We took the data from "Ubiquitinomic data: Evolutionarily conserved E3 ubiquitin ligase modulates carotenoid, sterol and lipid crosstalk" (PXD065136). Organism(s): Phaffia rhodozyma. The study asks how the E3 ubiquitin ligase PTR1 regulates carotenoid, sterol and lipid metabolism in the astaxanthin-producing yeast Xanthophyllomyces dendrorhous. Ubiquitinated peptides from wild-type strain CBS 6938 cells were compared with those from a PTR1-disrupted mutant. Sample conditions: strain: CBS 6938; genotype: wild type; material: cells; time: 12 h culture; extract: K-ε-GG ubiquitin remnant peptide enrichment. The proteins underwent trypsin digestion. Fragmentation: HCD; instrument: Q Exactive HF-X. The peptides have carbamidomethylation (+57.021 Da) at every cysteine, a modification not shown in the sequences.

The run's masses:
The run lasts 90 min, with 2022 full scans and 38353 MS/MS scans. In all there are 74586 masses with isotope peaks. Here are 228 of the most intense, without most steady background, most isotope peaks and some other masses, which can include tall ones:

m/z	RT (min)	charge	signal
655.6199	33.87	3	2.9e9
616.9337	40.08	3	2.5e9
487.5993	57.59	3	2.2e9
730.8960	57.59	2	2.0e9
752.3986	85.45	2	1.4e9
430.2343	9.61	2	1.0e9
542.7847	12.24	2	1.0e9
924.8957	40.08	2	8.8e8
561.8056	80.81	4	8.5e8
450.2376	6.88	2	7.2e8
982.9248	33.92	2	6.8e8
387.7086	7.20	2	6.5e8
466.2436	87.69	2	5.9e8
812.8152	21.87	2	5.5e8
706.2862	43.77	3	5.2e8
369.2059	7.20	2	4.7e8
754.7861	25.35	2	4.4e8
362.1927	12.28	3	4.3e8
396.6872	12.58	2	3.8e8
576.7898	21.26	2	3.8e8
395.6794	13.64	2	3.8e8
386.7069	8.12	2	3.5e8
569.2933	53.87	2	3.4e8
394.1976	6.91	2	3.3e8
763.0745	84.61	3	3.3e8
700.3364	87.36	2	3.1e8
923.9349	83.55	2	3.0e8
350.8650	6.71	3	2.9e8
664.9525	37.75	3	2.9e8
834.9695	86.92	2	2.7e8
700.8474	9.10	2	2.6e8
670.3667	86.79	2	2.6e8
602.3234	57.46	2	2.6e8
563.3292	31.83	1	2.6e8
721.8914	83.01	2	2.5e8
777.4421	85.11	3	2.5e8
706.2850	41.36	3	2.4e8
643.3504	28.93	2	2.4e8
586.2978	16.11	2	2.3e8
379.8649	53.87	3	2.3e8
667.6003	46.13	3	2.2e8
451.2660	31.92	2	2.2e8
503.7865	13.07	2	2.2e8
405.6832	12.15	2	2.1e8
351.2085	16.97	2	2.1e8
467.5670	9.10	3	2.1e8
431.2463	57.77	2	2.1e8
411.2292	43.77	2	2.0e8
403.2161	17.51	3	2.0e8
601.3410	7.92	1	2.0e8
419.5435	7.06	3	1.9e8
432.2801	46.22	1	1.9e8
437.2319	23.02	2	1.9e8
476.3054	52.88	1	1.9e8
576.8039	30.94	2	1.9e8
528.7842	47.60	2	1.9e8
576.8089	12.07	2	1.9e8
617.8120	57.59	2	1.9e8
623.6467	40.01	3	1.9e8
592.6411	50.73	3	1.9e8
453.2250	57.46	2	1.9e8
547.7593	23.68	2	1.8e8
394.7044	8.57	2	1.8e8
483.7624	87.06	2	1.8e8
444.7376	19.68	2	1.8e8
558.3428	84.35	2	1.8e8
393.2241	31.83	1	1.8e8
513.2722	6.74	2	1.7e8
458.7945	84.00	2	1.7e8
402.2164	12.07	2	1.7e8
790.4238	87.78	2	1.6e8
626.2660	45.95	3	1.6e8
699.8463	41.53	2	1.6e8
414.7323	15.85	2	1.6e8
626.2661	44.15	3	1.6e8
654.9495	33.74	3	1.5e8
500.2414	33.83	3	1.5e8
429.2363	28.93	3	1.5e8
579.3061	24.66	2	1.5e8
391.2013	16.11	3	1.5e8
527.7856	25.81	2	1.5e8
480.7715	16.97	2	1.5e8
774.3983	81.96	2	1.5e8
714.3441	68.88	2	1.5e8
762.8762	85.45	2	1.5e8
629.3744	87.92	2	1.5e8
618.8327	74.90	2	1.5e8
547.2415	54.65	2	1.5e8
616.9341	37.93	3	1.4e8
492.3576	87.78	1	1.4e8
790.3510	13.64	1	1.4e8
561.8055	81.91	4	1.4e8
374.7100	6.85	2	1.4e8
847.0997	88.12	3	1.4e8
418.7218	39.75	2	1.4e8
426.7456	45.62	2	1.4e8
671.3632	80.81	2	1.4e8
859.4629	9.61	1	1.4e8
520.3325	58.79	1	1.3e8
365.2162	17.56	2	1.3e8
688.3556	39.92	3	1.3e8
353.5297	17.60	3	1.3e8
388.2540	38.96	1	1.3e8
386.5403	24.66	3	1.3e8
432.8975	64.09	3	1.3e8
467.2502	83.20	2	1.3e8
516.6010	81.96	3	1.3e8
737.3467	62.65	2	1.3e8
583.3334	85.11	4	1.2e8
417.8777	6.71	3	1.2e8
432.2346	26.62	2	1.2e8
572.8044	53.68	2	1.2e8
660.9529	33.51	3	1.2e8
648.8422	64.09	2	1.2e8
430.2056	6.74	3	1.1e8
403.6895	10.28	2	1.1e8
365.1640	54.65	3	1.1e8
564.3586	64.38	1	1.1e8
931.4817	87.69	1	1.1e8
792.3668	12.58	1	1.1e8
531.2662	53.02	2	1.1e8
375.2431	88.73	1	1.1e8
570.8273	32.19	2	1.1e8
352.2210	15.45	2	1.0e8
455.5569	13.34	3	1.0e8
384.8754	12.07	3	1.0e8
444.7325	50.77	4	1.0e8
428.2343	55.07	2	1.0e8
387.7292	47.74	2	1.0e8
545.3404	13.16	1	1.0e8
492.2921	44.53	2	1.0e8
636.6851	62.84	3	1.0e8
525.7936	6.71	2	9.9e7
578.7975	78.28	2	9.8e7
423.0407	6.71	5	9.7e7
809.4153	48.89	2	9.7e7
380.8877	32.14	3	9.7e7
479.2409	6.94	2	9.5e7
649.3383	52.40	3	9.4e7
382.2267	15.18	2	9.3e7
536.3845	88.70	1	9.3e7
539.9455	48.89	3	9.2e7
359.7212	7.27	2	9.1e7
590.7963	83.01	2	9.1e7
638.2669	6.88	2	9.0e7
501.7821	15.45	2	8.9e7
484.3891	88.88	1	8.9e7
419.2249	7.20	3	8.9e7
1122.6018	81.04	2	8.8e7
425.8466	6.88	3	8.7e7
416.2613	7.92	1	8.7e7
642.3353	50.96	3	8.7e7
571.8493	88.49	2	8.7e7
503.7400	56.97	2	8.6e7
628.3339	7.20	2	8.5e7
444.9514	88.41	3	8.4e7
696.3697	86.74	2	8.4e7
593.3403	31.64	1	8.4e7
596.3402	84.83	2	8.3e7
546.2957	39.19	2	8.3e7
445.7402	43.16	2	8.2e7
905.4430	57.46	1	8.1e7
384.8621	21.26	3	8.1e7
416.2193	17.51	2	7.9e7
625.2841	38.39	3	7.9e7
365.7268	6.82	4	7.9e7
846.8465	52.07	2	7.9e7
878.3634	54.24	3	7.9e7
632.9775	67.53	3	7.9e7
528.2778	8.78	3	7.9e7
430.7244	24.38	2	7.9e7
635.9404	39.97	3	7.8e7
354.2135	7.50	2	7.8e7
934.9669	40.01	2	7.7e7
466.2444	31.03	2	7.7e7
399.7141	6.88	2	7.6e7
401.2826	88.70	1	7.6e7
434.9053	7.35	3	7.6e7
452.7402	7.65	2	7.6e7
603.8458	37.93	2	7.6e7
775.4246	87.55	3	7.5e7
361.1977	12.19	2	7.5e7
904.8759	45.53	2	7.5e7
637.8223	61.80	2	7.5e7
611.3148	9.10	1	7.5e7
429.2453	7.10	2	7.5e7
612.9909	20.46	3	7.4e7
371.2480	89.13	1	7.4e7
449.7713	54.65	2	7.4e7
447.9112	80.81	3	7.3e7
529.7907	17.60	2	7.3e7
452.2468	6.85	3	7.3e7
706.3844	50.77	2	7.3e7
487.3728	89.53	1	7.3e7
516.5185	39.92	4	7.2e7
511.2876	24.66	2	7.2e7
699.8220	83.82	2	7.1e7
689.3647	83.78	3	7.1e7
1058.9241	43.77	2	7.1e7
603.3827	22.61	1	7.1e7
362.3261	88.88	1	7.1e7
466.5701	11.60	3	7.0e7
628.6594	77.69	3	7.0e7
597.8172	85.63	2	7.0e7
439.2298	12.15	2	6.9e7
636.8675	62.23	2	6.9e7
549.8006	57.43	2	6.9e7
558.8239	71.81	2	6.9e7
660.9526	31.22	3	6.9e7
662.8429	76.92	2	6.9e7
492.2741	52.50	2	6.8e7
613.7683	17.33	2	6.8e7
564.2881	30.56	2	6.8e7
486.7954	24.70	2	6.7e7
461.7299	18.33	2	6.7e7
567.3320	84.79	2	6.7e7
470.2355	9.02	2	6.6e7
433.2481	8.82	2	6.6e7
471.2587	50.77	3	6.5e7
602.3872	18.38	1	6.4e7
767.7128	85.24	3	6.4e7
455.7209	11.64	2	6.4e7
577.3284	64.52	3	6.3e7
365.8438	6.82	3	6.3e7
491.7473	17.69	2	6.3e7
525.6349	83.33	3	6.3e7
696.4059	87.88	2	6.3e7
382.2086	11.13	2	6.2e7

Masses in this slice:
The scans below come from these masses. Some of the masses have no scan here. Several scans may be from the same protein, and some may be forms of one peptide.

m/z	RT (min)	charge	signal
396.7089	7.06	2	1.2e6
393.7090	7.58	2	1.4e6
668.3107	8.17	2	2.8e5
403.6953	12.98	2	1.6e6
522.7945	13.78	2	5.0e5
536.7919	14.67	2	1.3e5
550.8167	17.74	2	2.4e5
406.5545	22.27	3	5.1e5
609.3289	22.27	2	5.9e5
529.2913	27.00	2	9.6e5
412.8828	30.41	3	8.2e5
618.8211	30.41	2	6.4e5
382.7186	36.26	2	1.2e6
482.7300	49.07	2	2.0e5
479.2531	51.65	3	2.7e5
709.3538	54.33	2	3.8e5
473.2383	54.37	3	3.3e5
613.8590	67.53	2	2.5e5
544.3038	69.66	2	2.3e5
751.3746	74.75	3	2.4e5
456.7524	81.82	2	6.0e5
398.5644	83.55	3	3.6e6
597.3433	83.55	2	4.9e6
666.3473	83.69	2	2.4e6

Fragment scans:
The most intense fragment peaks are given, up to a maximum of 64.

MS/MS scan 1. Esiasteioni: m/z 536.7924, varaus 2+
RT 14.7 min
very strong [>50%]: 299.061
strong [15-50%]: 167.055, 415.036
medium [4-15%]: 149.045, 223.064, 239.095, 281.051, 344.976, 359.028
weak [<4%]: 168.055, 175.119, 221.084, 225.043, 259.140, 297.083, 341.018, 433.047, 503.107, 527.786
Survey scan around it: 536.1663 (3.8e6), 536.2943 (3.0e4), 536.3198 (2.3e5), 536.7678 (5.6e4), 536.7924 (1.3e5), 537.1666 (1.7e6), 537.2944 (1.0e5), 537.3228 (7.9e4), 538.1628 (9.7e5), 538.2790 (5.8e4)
Peak labels: [(175.119, "y1"), (527.786, "precursor-H2O++")]
ID: QIEVEK[+114.0429]GR
Posterior probability: 60%

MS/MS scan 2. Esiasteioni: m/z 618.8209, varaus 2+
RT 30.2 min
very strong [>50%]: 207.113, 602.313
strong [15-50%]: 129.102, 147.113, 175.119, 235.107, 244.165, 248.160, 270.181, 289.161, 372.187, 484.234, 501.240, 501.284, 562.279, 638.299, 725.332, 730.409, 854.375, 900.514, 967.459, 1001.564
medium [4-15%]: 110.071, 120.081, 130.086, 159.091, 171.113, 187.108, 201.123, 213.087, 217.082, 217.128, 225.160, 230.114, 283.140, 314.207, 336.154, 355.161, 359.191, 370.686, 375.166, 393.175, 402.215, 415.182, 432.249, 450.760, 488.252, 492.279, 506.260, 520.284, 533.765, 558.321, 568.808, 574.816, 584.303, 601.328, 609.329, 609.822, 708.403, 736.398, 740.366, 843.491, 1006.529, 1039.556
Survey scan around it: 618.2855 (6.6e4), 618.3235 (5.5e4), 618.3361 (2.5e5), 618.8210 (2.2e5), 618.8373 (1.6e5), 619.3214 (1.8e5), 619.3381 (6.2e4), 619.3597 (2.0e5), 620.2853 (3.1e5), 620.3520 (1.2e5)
Peak labels: [(175.119, "y1"), (289.161, "y3"), (501.240, "y5"), (638.299, "y6"), (725.332, "y7"), (854.375, "y8"), (967.459, "y9"), (484.234, "y9++"), (533.765, "y10++"), (562.279, "y11++"), (171.113, "b2"), (270.181, "b3"), (736.398, "b7"), (708.403, "a7"), (110.071, "H immonium")]
ID: IGVLESHPDGGR
Posterior probability: 99%

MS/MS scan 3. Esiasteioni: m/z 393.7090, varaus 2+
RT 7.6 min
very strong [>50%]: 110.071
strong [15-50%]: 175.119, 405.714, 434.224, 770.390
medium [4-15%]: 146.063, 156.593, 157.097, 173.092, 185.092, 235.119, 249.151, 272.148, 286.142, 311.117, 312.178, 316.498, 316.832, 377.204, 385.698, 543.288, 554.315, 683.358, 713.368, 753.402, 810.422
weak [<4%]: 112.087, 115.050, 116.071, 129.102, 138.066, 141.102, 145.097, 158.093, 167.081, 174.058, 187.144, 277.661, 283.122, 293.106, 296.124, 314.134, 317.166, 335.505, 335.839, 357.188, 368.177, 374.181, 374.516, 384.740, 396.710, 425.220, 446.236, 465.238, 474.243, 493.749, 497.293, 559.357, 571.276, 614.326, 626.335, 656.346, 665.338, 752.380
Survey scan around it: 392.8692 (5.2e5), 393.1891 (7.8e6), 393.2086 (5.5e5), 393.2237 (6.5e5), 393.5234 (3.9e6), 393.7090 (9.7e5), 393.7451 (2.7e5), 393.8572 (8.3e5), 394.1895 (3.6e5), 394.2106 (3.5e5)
Peak labels: [(175.119, "y1"), (446.236, "y4"), (543.288, "y5"), (272.148, "y5++"), (614.326, "y6"), (173.092, "b2"), (158.093, "y1-NH3"), (145.097, "a2"), (112.087, "R-NH3 immonium")]
ID: TAAPPSSR
Posterior probability: 60%

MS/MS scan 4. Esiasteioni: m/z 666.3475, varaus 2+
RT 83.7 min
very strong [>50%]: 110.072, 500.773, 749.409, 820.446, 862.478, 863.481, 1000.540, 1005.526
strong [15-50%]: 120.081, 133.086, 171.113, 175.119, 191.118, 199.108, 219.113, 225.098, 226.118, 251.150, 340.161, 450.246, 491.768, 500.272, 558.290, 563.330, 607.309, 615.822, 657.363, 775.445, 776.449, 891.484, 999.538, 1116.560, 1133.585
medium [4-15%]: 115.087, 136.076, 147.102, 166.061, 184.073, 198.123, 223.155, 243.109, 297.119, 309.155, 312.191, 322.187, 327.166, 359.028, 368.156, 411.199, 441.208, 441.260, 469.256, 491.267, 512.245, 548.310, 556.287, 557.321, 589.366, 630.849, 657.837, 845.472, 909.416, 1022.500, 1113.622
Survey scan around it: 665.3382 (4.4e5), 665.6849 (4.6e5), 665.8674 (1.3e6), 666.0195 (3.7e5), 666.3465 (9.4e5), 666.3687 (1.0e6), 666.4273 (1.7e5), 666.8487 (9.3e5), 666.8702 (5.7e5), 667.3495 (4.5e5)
Peak labels: [(175.119, "y1"), (322.187, "y2"), (450.246, "y4"), (563.330, "y5"), (749.409, "y6"), (820.446, "y7"), (891.484, "y8"), (1005.526, "y9"), (1133.585, "y10"), (615.822, "y11++"), (199.108, "b2"), (327.166, "b3"), (441.208, "b4"), (512.245, "b5"), (1116.560, "y10-NH3"), (607.309, "y11-NH3++"), (309.155, "b3-H2O"), (171.113, "a2"), (657.837, "precursor-NH3++"), (340.161, "PQN internal"), (411.199, "PQNA internal"), (120.081, "F immonium")]
ID: TPQNAAWLGAFR
Posterior probability: 99%

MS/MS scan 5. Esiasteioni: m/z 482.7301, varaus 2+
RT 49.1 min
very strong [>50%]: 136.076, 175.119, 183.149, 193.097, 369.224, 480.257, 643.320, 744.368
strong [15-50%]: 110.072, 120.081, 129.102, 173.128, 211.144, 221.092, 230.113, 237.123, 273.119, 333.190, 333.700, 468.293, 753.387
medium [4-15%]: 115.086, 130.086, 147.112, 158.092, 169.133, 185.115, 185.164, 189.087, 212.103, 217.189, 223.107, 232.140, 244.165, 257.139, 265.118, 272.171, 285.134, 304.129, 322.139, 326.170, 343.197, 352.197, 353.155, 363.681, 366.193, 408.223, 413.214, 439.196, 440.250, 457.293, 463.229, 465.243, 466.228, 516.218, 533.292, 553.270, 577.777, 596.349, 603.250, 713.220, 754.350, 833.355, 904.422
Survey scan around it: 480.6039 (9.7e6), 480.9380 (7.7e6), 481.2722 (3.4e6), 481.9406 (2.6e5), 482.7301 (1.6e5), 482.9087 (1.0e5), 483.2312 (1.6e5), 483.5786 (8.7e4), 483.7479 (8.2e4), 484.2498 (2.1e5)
Peak labels: [(175.119, "y1"), (232.140, "y2"), (333.190, "y3"), (480.257, "y4"), (643.320, "y5"), (744.368, "y6"), (221.092, "b2"), (322.139, "b3"), (158.092, "y1-NH3"), (463.229, "y4-NH3"), (363.681, "y6-H2O++"), (304.129, "b3-H2O"), (193.097, "a2"), (237.123, "YT-CO internal"), (265.118, "YT internal"), (120.081, "F immonium"), (136.076, "Y immonium")]
ID: GYTYFTGR
Posterior probability: 99%

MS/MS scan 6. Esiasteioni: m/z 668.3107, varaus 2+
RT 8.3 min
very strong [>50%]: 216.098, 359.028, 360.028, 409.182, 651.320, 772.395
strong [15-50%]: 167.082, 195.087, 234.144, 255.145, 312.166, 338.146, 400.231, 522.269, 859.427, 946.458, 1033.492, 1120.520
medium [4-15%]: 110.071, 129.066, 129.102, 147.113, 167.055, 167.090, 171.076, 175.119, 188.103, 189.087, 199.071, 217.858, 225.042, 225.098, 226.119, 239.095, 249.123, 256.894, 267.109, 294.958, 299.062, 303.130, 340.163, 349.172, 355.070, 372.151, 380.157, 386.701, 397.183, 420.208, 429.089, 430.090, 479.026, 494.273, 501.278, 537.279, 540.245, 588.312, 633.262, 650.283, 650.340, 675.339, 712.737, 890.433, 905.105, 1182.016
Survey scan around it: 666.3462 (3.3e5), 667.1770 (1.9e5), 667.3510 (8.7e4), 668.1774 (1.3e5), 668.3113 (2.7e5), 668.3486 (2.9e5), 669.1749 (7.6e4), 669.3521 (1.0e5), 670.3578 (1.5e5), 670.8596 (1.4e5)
Peak labels: [(175.119, "y1"), (400.231, "y3"), (501.278, "y4"), (588.312, "y5"), (675.339, "y6"), (772.395, "y7"), (386.701, "y7++"), (859.427, "y8"), (946.458, "y9"), (1033.492, "y10"), (1120.520, "y11"), (216.098, "b2"), (303.130, "b3"), (199.071, "b2-NH3"), (372.151, "b4-H2O"), (188.103, "a2")]
ID: TNSSSSPSSTPQR
Posterior probability: 99%

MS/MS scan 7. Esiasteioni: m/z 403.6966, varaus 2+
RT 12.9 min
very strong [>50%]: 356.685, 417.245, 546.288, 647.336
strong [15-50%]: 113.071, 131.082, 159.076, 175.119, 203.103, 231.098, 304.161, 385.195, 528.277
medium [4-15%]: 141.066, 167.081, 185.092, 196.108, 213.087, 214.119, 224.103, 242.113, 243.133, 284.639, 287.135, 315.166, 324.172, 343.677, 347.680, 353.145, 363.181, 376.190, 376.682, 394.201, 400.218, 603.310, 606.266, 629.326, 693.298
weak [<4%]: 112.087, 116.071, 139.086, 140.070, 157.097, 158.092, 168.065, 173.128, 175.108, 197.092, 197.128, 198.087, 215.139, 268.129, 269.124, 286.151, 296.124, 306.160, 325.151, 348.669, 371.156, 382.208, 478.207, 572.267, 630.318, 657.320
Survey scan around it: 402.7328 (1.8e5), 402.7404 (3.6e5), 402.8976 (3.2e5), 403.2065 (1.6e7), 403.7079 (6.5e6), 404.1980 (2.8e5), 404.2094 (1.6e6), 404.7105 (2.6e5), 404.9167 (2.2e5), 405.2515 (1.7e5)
Peak labels: [(175.119, "y1"), (306.160, "y2"), (363.181, "y3"), (478.207, "y4"), (606.266, "y5"), (693.298, "y6"), (158.092, "y1-NH3"), (231.098, "y4-NH3++"), (173.128, "a2"), (112.087, "R-NH3 immonium")]
ID: ISQDGMR
Posterior probability: 90%

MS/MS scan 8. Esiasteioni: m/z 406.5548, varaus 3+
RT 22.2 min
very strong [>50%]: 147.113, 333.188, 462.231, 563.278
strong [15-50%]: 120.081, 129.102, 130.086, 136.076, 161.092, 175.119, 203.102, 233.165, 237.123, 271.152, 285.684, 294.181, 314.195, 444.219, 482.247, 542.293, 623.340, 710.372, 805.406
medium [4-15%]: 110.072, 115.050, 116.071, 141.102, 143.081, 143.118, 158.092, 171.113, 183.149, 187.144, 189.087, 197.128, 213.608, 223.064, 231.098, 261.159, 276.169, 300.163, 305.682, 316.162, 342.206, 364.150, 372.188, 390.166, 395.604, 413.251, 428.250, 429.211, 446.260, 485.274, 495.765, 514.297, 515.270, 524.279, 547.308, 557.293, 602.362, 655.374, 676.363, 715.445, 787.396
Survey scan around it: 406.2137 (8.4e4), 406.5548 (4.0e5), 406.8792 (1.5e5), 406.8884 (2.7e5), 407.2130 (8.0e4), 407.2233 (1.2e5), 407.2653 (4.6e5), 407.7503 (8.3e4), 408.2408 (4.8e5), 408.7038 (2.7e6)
Peak labels: [(175.119, "y1"), (276.169, "y2"), (333.188, "y3"), (462.231, "y4"), (563.278, "y5"), (676.363, "y6"), (805.406, "y7"), (524.279, "y8++"), (171.113, "b2"), (413.251, "b3"), (542.293, "b4"), (655.374, "b5"), (158.092, "y1-NH3"), (316.162, "y3-NH3"), (444.219, "y4-H2O"), (787.396, "y7-H2O"), (515.270, "y8-H2O++"), (143.118, "a2"), (514.297, "a4"), (429.211, "GK[+114.0429]E internal"), (485.274, "K[+114.0429]EI internal")]
ID: LGK[+114.0429]EITEGTR
Posterior probability: 99%

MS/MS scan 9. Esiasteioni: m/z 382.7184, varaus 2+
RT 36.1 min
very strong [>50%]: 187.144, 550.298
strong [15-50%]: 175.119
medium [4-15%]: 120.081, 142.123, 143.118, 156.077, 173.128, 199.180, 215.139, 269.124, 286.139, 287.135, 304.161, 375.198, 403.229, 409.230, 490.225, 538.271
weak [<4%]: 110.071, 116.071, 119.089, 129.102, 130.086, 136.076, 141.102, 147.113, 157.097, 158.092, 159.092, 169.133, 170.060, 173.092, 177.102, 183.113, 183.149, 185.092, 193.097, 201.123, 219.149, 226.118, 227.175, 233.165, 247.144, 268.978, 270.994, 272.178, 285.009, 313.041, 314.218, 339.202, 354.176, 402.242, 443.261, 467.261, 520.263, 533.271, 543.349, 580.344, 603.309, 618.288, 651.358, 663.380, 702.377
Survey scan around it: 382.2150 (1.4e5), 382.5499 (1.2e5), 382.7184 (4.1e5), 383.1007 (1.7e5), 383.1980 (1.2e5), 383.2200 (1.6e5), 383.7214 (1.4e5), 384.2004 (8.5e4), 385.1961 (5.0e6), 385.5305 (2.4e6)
Peak labels: no ion series assigned
ID: unidentified

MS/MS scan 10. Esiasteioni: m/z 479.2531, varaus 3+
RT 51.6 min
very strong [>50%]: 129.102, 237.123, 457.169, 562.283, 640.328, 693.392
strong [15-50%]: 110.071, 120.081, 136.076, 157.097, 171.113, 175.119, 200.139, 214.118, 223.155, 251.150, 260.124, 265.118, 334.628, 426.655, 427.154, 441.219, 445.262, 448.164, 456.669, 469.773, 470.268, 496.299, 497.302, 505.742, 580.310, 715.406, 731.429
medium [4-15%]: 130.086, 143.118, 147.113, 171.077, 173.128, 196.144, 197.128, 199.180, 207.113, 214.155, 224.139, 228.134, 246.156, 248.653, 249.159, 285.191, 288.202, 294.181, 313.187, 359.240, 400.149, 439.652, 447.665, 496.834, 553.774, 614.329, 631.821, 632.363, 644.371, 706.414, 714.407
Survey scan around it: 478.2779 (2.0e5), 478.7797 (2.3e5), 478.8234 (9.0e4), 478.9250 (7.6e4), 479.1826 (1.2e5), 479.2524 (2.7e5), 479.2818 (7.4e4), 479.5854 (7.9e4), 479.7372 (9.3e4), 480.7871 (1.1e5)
Peak labels: [(175.119, "y1"), (445.262, "y4"), (441.219, "y8++"), (505.742, "y9++"), (562.283, "y10++"), (640.328, "y12++"), (157.097, "b1"), (214.118, "b2"), (313.187, "b3"), (553.774, "y10-NH3++"), (631.821, "y12-NH3++"), (129.102, "a1"), (285.191, "a3"), (110.071, "H immonium")]
ID: [+43.0058]-IGVLESHPDGGRR
Posterior probability: 85%

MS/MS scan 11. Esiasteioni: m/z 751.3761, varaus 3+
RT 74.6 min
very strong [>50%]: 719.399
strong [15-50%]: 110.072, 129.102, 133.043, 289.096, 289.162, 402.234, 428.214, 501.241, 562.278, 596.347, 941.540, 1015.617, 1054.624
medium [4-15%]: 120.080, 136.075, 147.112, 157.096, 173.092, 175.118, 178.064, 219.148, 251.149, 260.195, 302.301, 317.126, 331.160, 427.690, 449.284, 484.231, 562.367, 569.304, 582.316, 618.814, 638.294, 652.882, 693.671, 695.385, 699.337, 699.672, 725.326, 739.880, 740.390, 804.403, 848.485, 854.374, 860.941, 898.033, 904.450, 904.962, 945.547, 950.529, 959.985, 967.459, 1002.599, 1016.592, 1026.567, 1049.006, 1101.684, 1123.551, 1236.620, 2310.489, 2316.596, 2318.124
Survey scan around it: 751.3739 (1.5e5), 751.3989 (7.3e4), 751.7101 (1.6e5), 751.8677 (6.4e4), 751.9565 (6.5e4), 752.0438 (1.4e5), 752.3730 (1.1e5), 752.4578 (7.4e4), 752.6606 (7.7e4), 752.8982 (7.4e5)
Relative to scan 2, the neutral mass is about 1015.48 Da heavier. Shared peaks include scan 2's y3, y5, y6, y7, y8, y9, y9++ and y11++.
Peak labels: [(175.118, "y1"), (289.162, "y3"), (501.241, "y5"), (638.294, "y6"), (725.326, "y7"), (854.374, "y8"), (427.690, "y8++"), (967.459, "y9"), (484.231, "y9++"), (1123.551, "y11"), (562.278, "y11++"), (1236.620, "y12"), (618.814, "y12++"), (739.880, "y13++"), (804.403, "y14++"), (860.941, "y15++"), (699.337, "y18+++"), (157.096, "b2"), (317.126, "b3"), (959.985, "y17-NH3++"), (129.102, "a2"), (110.072, "H immonium"), (133.043, "C(cam) immonium"), (699.672, "y18+++ iso1")]
ID: GVCQSLEK[+114.0429]IGVLESHPDGGR
Posterior probability: 99%

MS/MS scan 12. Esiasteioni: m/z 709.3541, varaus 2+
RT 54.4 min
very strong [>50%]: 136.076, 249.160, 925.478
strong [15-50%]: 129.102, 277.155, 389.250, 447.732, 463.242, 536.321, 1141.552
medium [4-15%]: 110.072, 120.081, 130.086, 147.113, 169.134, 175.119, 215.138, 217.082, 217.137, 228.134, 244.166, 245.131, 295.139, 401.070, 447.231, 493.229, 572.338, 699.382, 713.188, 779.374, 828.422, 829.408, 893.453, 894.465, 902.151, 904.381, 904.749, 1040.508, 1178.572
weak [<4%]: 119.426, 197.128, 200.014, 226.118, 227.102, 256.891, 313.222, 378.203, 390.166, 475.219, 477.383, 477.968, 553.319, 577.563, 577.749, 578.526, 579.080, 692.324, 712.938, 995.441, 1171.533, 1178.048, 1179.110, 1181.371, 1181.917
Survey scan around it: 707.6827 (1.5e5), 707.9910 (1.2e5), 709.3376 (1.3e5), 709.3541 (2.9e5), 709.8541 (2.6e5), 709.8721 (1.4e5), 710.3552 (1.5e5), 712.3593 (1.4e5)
Peak labels: [(147.113, "y1"), (389.250, "y2"), (536.321, "y3"), (699.382, "y4"), (828.422, "y5"), (925.478, "y6"), (463.242, "y6++"), (1040.508, "y7"), (1141.552, "y8"), (277.155, "b2"), (378.203, "b3"), (493.229, "b4"), (129.102, "y1-H2O"), (130.086, "y1-NH3"), (475.219, "b4-H2O"), (249.160, "a2"), (197.128, "LT-H2O internal"), (215.138, "LT internal"), (217.082, "TD internal"), (227.102, "PE internal"), (390.166, "PEY internal"), (779.374, "PEYFK[+114.0429] internal"), (120.081, "F immonium"), (136.076, "Y immonium")]
ID: YLTDPEYFK[+114.0429]K
Posterior probability: 99%

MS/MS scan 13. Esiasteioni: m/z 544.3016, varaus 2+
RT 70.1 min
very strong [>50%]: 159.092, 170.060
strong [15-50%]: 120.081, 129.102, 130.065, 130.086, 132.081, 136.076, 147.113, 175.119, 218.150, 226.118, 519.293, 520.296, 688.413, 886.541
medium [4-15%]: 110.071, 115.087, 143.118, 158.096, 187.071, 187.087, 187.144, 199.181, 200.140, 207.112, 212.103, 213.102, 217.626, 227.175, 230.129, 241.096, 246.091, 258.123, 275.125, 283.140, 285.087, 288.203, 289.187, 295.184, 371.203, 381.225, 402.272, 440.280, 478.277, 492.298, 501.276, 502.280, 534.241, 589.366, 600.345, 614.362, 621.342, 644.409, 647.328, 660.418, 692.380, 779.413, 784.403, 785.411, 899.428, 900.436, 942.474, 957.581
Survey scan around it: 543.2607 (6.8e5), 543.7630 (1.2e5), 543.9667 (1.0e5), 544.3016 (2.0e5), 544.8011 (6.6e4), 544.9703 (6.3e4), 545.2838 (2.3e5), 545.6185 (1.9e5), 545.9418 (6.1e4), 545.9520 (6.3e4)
Peak labels: no ion series assigned
ID: unidentified

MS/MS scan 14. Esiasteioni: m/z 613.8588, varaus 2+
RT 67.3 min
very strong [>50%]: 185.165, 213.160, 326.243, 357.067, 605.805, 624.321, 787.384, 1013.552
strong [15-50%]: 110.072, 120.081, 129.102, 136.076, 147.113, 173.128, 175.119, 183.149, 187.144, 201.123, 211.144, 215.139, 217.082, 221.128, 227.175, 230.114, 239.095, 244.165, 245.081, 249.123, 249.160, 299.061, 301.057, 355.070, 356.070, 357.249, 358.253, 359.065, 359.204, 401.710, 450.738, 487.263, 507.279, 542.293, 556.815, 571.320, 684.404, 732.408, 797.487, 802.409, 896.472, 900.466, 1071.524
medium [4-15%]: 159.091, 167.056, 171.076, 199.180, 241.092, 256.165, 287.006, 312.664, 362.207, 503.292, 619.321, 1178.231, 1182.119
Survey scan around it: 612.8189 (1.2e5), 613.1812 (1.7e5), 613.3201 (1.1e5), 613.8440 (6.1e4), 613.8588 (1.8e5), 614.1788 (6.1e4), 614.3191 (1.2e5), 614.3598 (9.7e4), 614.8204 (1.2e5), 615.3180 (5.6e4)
Peak labels: [(147.113, "y1"), (244.165, "y2"), (571.320, "y5"), (684.404, "y6"), (797.487, "y7"), (201.123, "b2"), (129.102, "y1-H2O"), (173.128, "a2")]
ID: SLTQILAQQPK
Posterior probability: 90%

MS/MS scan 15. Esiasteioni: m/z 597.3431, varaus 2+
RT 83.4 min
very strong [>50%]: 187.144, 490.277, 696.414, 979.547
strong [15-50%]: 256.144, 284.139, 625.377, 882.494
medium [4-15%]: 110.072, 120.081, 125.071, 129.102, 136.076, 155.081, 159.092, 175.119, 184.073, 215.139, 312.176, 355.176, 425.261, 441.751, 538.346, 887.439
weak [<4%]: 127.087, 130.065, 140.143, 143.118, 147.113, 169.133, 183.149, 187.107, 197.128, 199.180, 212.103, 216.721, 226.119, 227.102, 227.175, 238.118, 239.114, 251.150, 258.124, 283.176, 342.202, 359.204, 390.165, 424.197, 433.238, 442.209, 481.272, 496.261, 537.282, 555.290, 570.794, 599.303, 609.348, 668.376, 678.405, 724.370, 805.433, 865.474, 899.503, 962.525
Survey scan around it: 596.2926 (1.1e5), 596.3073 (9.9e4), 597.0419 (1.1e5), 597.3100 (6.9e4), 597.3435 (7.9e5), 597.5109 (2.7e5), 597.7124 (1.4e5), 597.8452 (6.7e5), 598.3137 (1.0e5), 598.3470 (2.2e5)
Peak labels: [(175.119, "y1"), (312.176, "y2"), (425.261, "y3"), (538.346, "y4"), (625.377, "y5"), (696.414, "y6"), (441.751, "y7++"), (979.547, "y8"), (490.277, "y8++"), (215.139, "b2"), (678.405, "y6-H2O"), (865.474, "y7-NH3"), (433.238, "y7-NH3++"), (962.525, "y8-NH3"), (481.272, "y8-H2O++"), (197.128, "b2-H2O"), (187.144, "a2"), (199.180, "II-CO internal"), (227.175, "II internal"), (251.150, "IH internal"), (256.144, "PW-CO internal"), (258.124, "WA internal"), (284.139, "PW internal"), (355.176, "PWA internal"), (442.209, "PWAS internal"), (555.290, "PWASI internal"), (668.376, "PWASII internal"), (110.072, "H immonium"), (159.092, "W immonium")]
ID: TLPWASIIHR
Posterior probability: 99%

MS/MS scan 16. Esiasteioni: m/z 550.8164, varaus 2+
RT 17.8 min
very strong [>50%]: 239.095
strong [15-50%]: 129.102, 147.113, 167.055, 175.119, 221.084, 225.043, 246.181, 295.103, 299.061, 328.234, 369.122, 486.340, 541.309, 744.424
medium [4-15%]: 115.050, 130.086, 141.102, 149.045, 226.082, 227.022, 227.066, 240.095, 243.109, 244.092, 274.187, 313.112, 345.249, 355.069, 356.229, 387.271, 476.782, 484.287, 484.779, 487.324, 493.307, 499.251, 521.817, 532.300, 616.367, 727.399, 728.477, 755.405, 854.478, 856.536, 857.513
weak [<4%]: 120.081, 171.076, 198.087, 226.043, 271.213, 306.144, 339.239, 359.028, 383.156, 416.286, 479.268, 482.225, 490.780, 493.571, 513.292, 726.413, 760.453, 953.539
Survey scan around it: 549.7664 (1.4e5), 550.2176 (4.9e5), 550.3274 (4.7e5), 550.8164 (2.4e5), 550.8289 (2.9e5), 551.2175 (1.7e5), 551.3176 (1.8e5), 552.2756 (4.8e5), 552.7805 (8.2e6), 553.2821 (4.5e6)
Peak labels: [(175.119, "y1"), (274.187, "y2"), (387.271, "y3"), (486.340, "y4"), (728.477, "y5"), (856.536, "y7"), (244.092, "b2"), (356.229, "y5-NH3++"), (226.082, "b2-H2O"), (227.066, "b2-NH3"), (541.309, "precursor-H2O++")]
ID: QDGAK[+114.0429]VIVR via the M+1 peak
Posterior probability: 99%

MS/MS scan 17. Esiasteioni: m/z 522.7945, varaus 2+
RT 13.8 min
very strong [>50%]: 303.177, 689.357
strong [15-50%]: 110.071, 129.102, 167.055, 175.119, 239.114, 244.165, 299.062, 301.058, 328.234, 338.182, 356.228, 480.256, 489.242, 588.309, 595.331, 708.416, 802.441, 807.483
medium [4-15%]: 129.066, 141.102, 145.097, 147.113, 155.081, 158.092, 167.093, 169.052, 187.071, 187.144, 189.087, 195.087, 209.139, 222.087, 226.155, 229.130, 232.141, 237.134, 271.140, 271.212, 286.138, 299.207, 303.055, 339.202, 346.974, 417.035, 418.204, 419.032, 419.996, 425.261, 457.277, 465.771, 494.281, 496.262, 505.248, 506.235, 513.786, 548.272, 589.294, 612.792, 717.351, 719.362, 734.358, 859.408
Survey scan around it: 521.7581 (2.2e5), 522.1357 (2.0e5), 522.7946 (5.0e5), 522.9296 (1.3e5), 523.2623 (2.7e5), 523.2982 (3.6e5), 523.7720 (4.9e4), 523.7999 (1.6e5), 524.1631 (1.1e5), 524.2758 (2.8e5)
Peak labels: [(175.119, "y1"), (303.177, "y2"), (418.204, "y3"), (489.242, "y4"), (588.309, "y5"), (689.357, "y6"), (802.441, "y7"), (356.228, "b2"), (457.277, "b3"), (158.092, "y1-NH3"), (339.202, "b2-NH3"), (328.234, "a2"), (513.786, "precursor-H2O++"), (286.138, "VAD internal")]
ID: K[+114.0429]LTVADQR
Posterior probability: 99%
Likely interfering peptide: THVLVSPHR [z=2] - b2 239.114, b3 338.182, y4 496.262, y5 595.331, y6 708.416, y7 807.483

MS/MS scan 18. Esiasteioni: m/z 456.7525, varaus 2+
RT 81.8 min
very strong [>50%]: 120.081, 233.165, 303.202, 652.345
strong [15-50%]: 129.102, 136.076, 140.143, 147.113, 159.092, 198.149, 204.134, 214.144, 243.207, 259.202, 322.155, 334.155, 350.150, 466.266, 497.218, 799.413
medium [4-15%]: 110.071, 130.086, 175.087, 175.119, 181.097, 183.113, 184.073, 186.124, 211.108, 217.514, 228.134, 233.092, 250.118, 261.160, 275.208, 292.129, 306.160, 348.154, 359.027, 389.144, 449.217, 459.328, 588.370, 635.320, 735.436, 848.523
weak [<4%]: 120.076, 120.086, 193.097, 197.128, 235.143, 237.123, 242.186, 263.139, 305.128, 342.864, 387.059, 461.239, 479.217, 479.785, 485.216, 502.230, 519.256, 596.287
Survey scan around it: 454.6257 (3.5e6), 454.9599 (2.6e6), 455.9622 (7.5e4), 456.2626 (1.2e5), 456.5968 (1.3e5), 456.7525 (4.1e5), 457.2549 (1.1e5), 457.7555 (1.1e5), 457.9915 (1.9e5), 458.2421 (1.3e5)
Peak labels: [(147.113, "y1"), (204.134, "y2"), (303.202, "y3"), (466.266, "y4"), (652.345, "y5"), (799.413, "y6"), (261.160, "b2"), (129.102, "y1-H2O"), (130.086, "y1-NH3"), (186.124, "y2-H2O"), (635.320, "y5-NH3"), (233.165, "a2"), (235.143, "YV-CO internal"), (263.139, "YV internal"), (306.160, "FW-CO internal"), (322.155, "WY-CO internal"), (334.155, "FW internal"), (350.150, "WY internal"), (449.217, "WYV internal"), (497.218, "FWY internal"), (596.287, "FWYV internal"), (120.081, "F immonium"), (136.076, "Y immonium"), (159.092, "W immonium")]
ID: IFWYVGK
Posterior probability: 99%

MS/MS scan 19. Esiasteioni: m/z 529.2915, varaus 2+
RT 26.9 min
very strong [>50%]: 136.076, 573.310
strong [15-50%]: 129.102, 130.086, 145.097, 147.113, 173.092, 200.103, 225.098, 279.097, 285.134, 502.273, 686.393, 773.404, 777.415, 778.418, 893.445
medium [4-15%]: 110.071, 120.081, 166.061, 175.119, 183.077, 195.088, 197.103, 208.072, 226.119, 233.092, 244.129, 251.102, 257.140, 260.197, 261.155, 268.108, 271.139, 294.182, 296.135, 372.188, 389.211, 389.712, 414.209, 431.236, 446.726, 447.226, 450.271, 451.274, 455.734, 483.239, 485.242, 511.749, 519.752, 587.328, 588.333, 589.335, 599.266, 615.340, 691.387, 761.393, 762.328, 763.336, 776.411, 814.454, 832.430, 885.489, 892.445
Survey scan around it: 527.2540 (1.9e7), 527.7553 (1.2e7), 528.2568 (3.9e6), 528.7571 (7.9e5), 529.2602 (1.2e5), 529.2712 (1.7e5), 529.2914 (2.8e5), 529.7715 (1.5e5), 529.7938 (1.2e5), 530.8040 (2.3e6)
Peak labels: [(175.119, "y1"), (431.236, "y4"), (502.273, "y5"), (573.310, "y6"), (686.393, "y7"), (814.454, "y8"), (885.489, "y9"), (173.092, "b2"), (244.129, "b3"), (372.188, "b4"), (414.209, "y4-NH3"), (485.242, "y5-NH3"), (226.119, "b3-H2O"), (145.097, "a2"), (271.139, "AAQ internal")]
ID: TAAQIAAAANR
Posterior probability: 99%

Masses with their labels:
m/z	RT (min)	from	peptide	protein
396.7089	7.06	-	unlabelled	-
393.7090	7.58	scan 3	TAAPPSSR (uncertain)	SANT/Myb domain (A0A0F7SMY0), if the peptide is right
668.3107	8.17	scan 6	TNSSSSPSSTPQR	non-specific serine/threonine protein kinase (A0A0F7SIY6)
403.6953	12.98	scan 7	ISQDGMR	40s ribosomal protein s19 (A0A0F7SGS6)
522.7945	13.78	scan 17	K[+114.0429]LTVADQR	Defective in cullin neddylation protein (A0A0F7SYQ2)
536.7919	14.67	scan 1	QIEVEK[+114.0429]GR (uncertain)	non-specific serine/threonine protein kinase (A0A0F7SIY6), if the peptide is right
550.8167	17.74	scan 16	QDGAK[+114.0429]VIVR via the M+1 peak	Defective in cullin neddylation protein (A0A0F7SYQ2)
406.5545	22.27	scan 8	LGK[+114.0429]EITEGTR	Phospholipase D/Transphosphatidylase (A0A0F7SHH0)
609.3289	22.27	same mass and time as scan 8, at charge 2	LGK[+114.0429]EITEGTR	Phospholipase D/Transphosphatidylase (A0A0F7SHH0)
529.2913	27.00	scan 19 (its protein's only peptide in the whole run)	TAAQIAAAANR	Sister chromatid cohesion complex Cohesin, subunit RAD21/SCC1 (A0A0F7SMQ4) (rests on one peptide)
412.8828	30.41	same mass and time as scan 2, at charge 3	IGVLESHPDGGR	40s ribosomal protein s19 (A0A0F7SGS6)
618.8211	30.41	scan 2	IGVLESHPDGGR	40s ribosomal protein s19 (A0A0F7SGS6)
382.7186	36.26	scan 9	unlabelled	-
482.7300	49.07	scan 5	GYTYFTGR	SANT/Myb domain (A0A0F7SMY0)
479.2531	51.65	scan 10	[+43.0058]-IGVLESHPDGGRR	40s ribosomal protein s19 (A0A0F7SGS6)
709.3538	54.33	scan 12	YLTDPEYFK[+114.0429]K	Defective in cullin neddylation protein (A0A0F7SYQ2)
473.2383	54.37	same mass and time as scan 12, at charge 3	YLTDPEYFK[+114.0429]K	Defective in cullin neddylation protein (A0A0F7SYQ2)
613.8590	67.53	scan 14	SLTQILAQQPK	Phospholipase D/Transphosphatidylase (A0A0F7SHH0)
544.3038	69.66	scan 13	unlabelled	-
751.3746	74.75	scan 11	GVCQSLEK[+114.0429]IGVLESHPDGGR	40s ribosomal protein s19 (A0A0F7SGS6)
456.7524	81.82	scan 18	IFWYVGK	Phospholipase D/Transphosphatidylase (A0A0F7SHH0)
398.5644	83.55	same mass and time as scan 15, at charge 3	TLPWASIIHR	SANT/Myb domain (A0A0F7SMY0)
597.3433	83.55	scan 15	TLPWASIIHR	SANT/Myb domain (A0A0F7SMY0)
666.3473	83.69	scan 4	TPQNAAWLGAFR	Phospholipase D/Transphosphatidylase (A0A0F7SHH0)

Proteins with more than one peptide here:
- Scans 2, 7, 10 and 11: 4 peptides of 40s ribosomal protein s19 (A0A0F7SGS6, Phaffia rhodozyma). These scans cover residues 100-127 of its 165 residues.
- Scans 4, 8, 14 and 18: 4 peptides of Phospholipase D/Transphosphatidylase (A0A0F7SHH0, Phaffia rhodozyma). These scans cover residues 38-48, 207-216, 720-731 and 807-813 of its 913 residues.
- Scans 5 and 15: 2 peptides of SANT/Myb domain (A0A0F7SMY0, Phaffia rhodozyma). These scans cover residues 540-547 and 575-584 of its 788 residues. Scan 3 may belong here too.
- Scans 12, 16 and 17: 3 peptides of Defective in cullin neddylation protein (A0A0F7SYQ2, Phaffia rhodozyma). These scans cover residues 5-12, 164-173 and 184-192 of its 296 residues.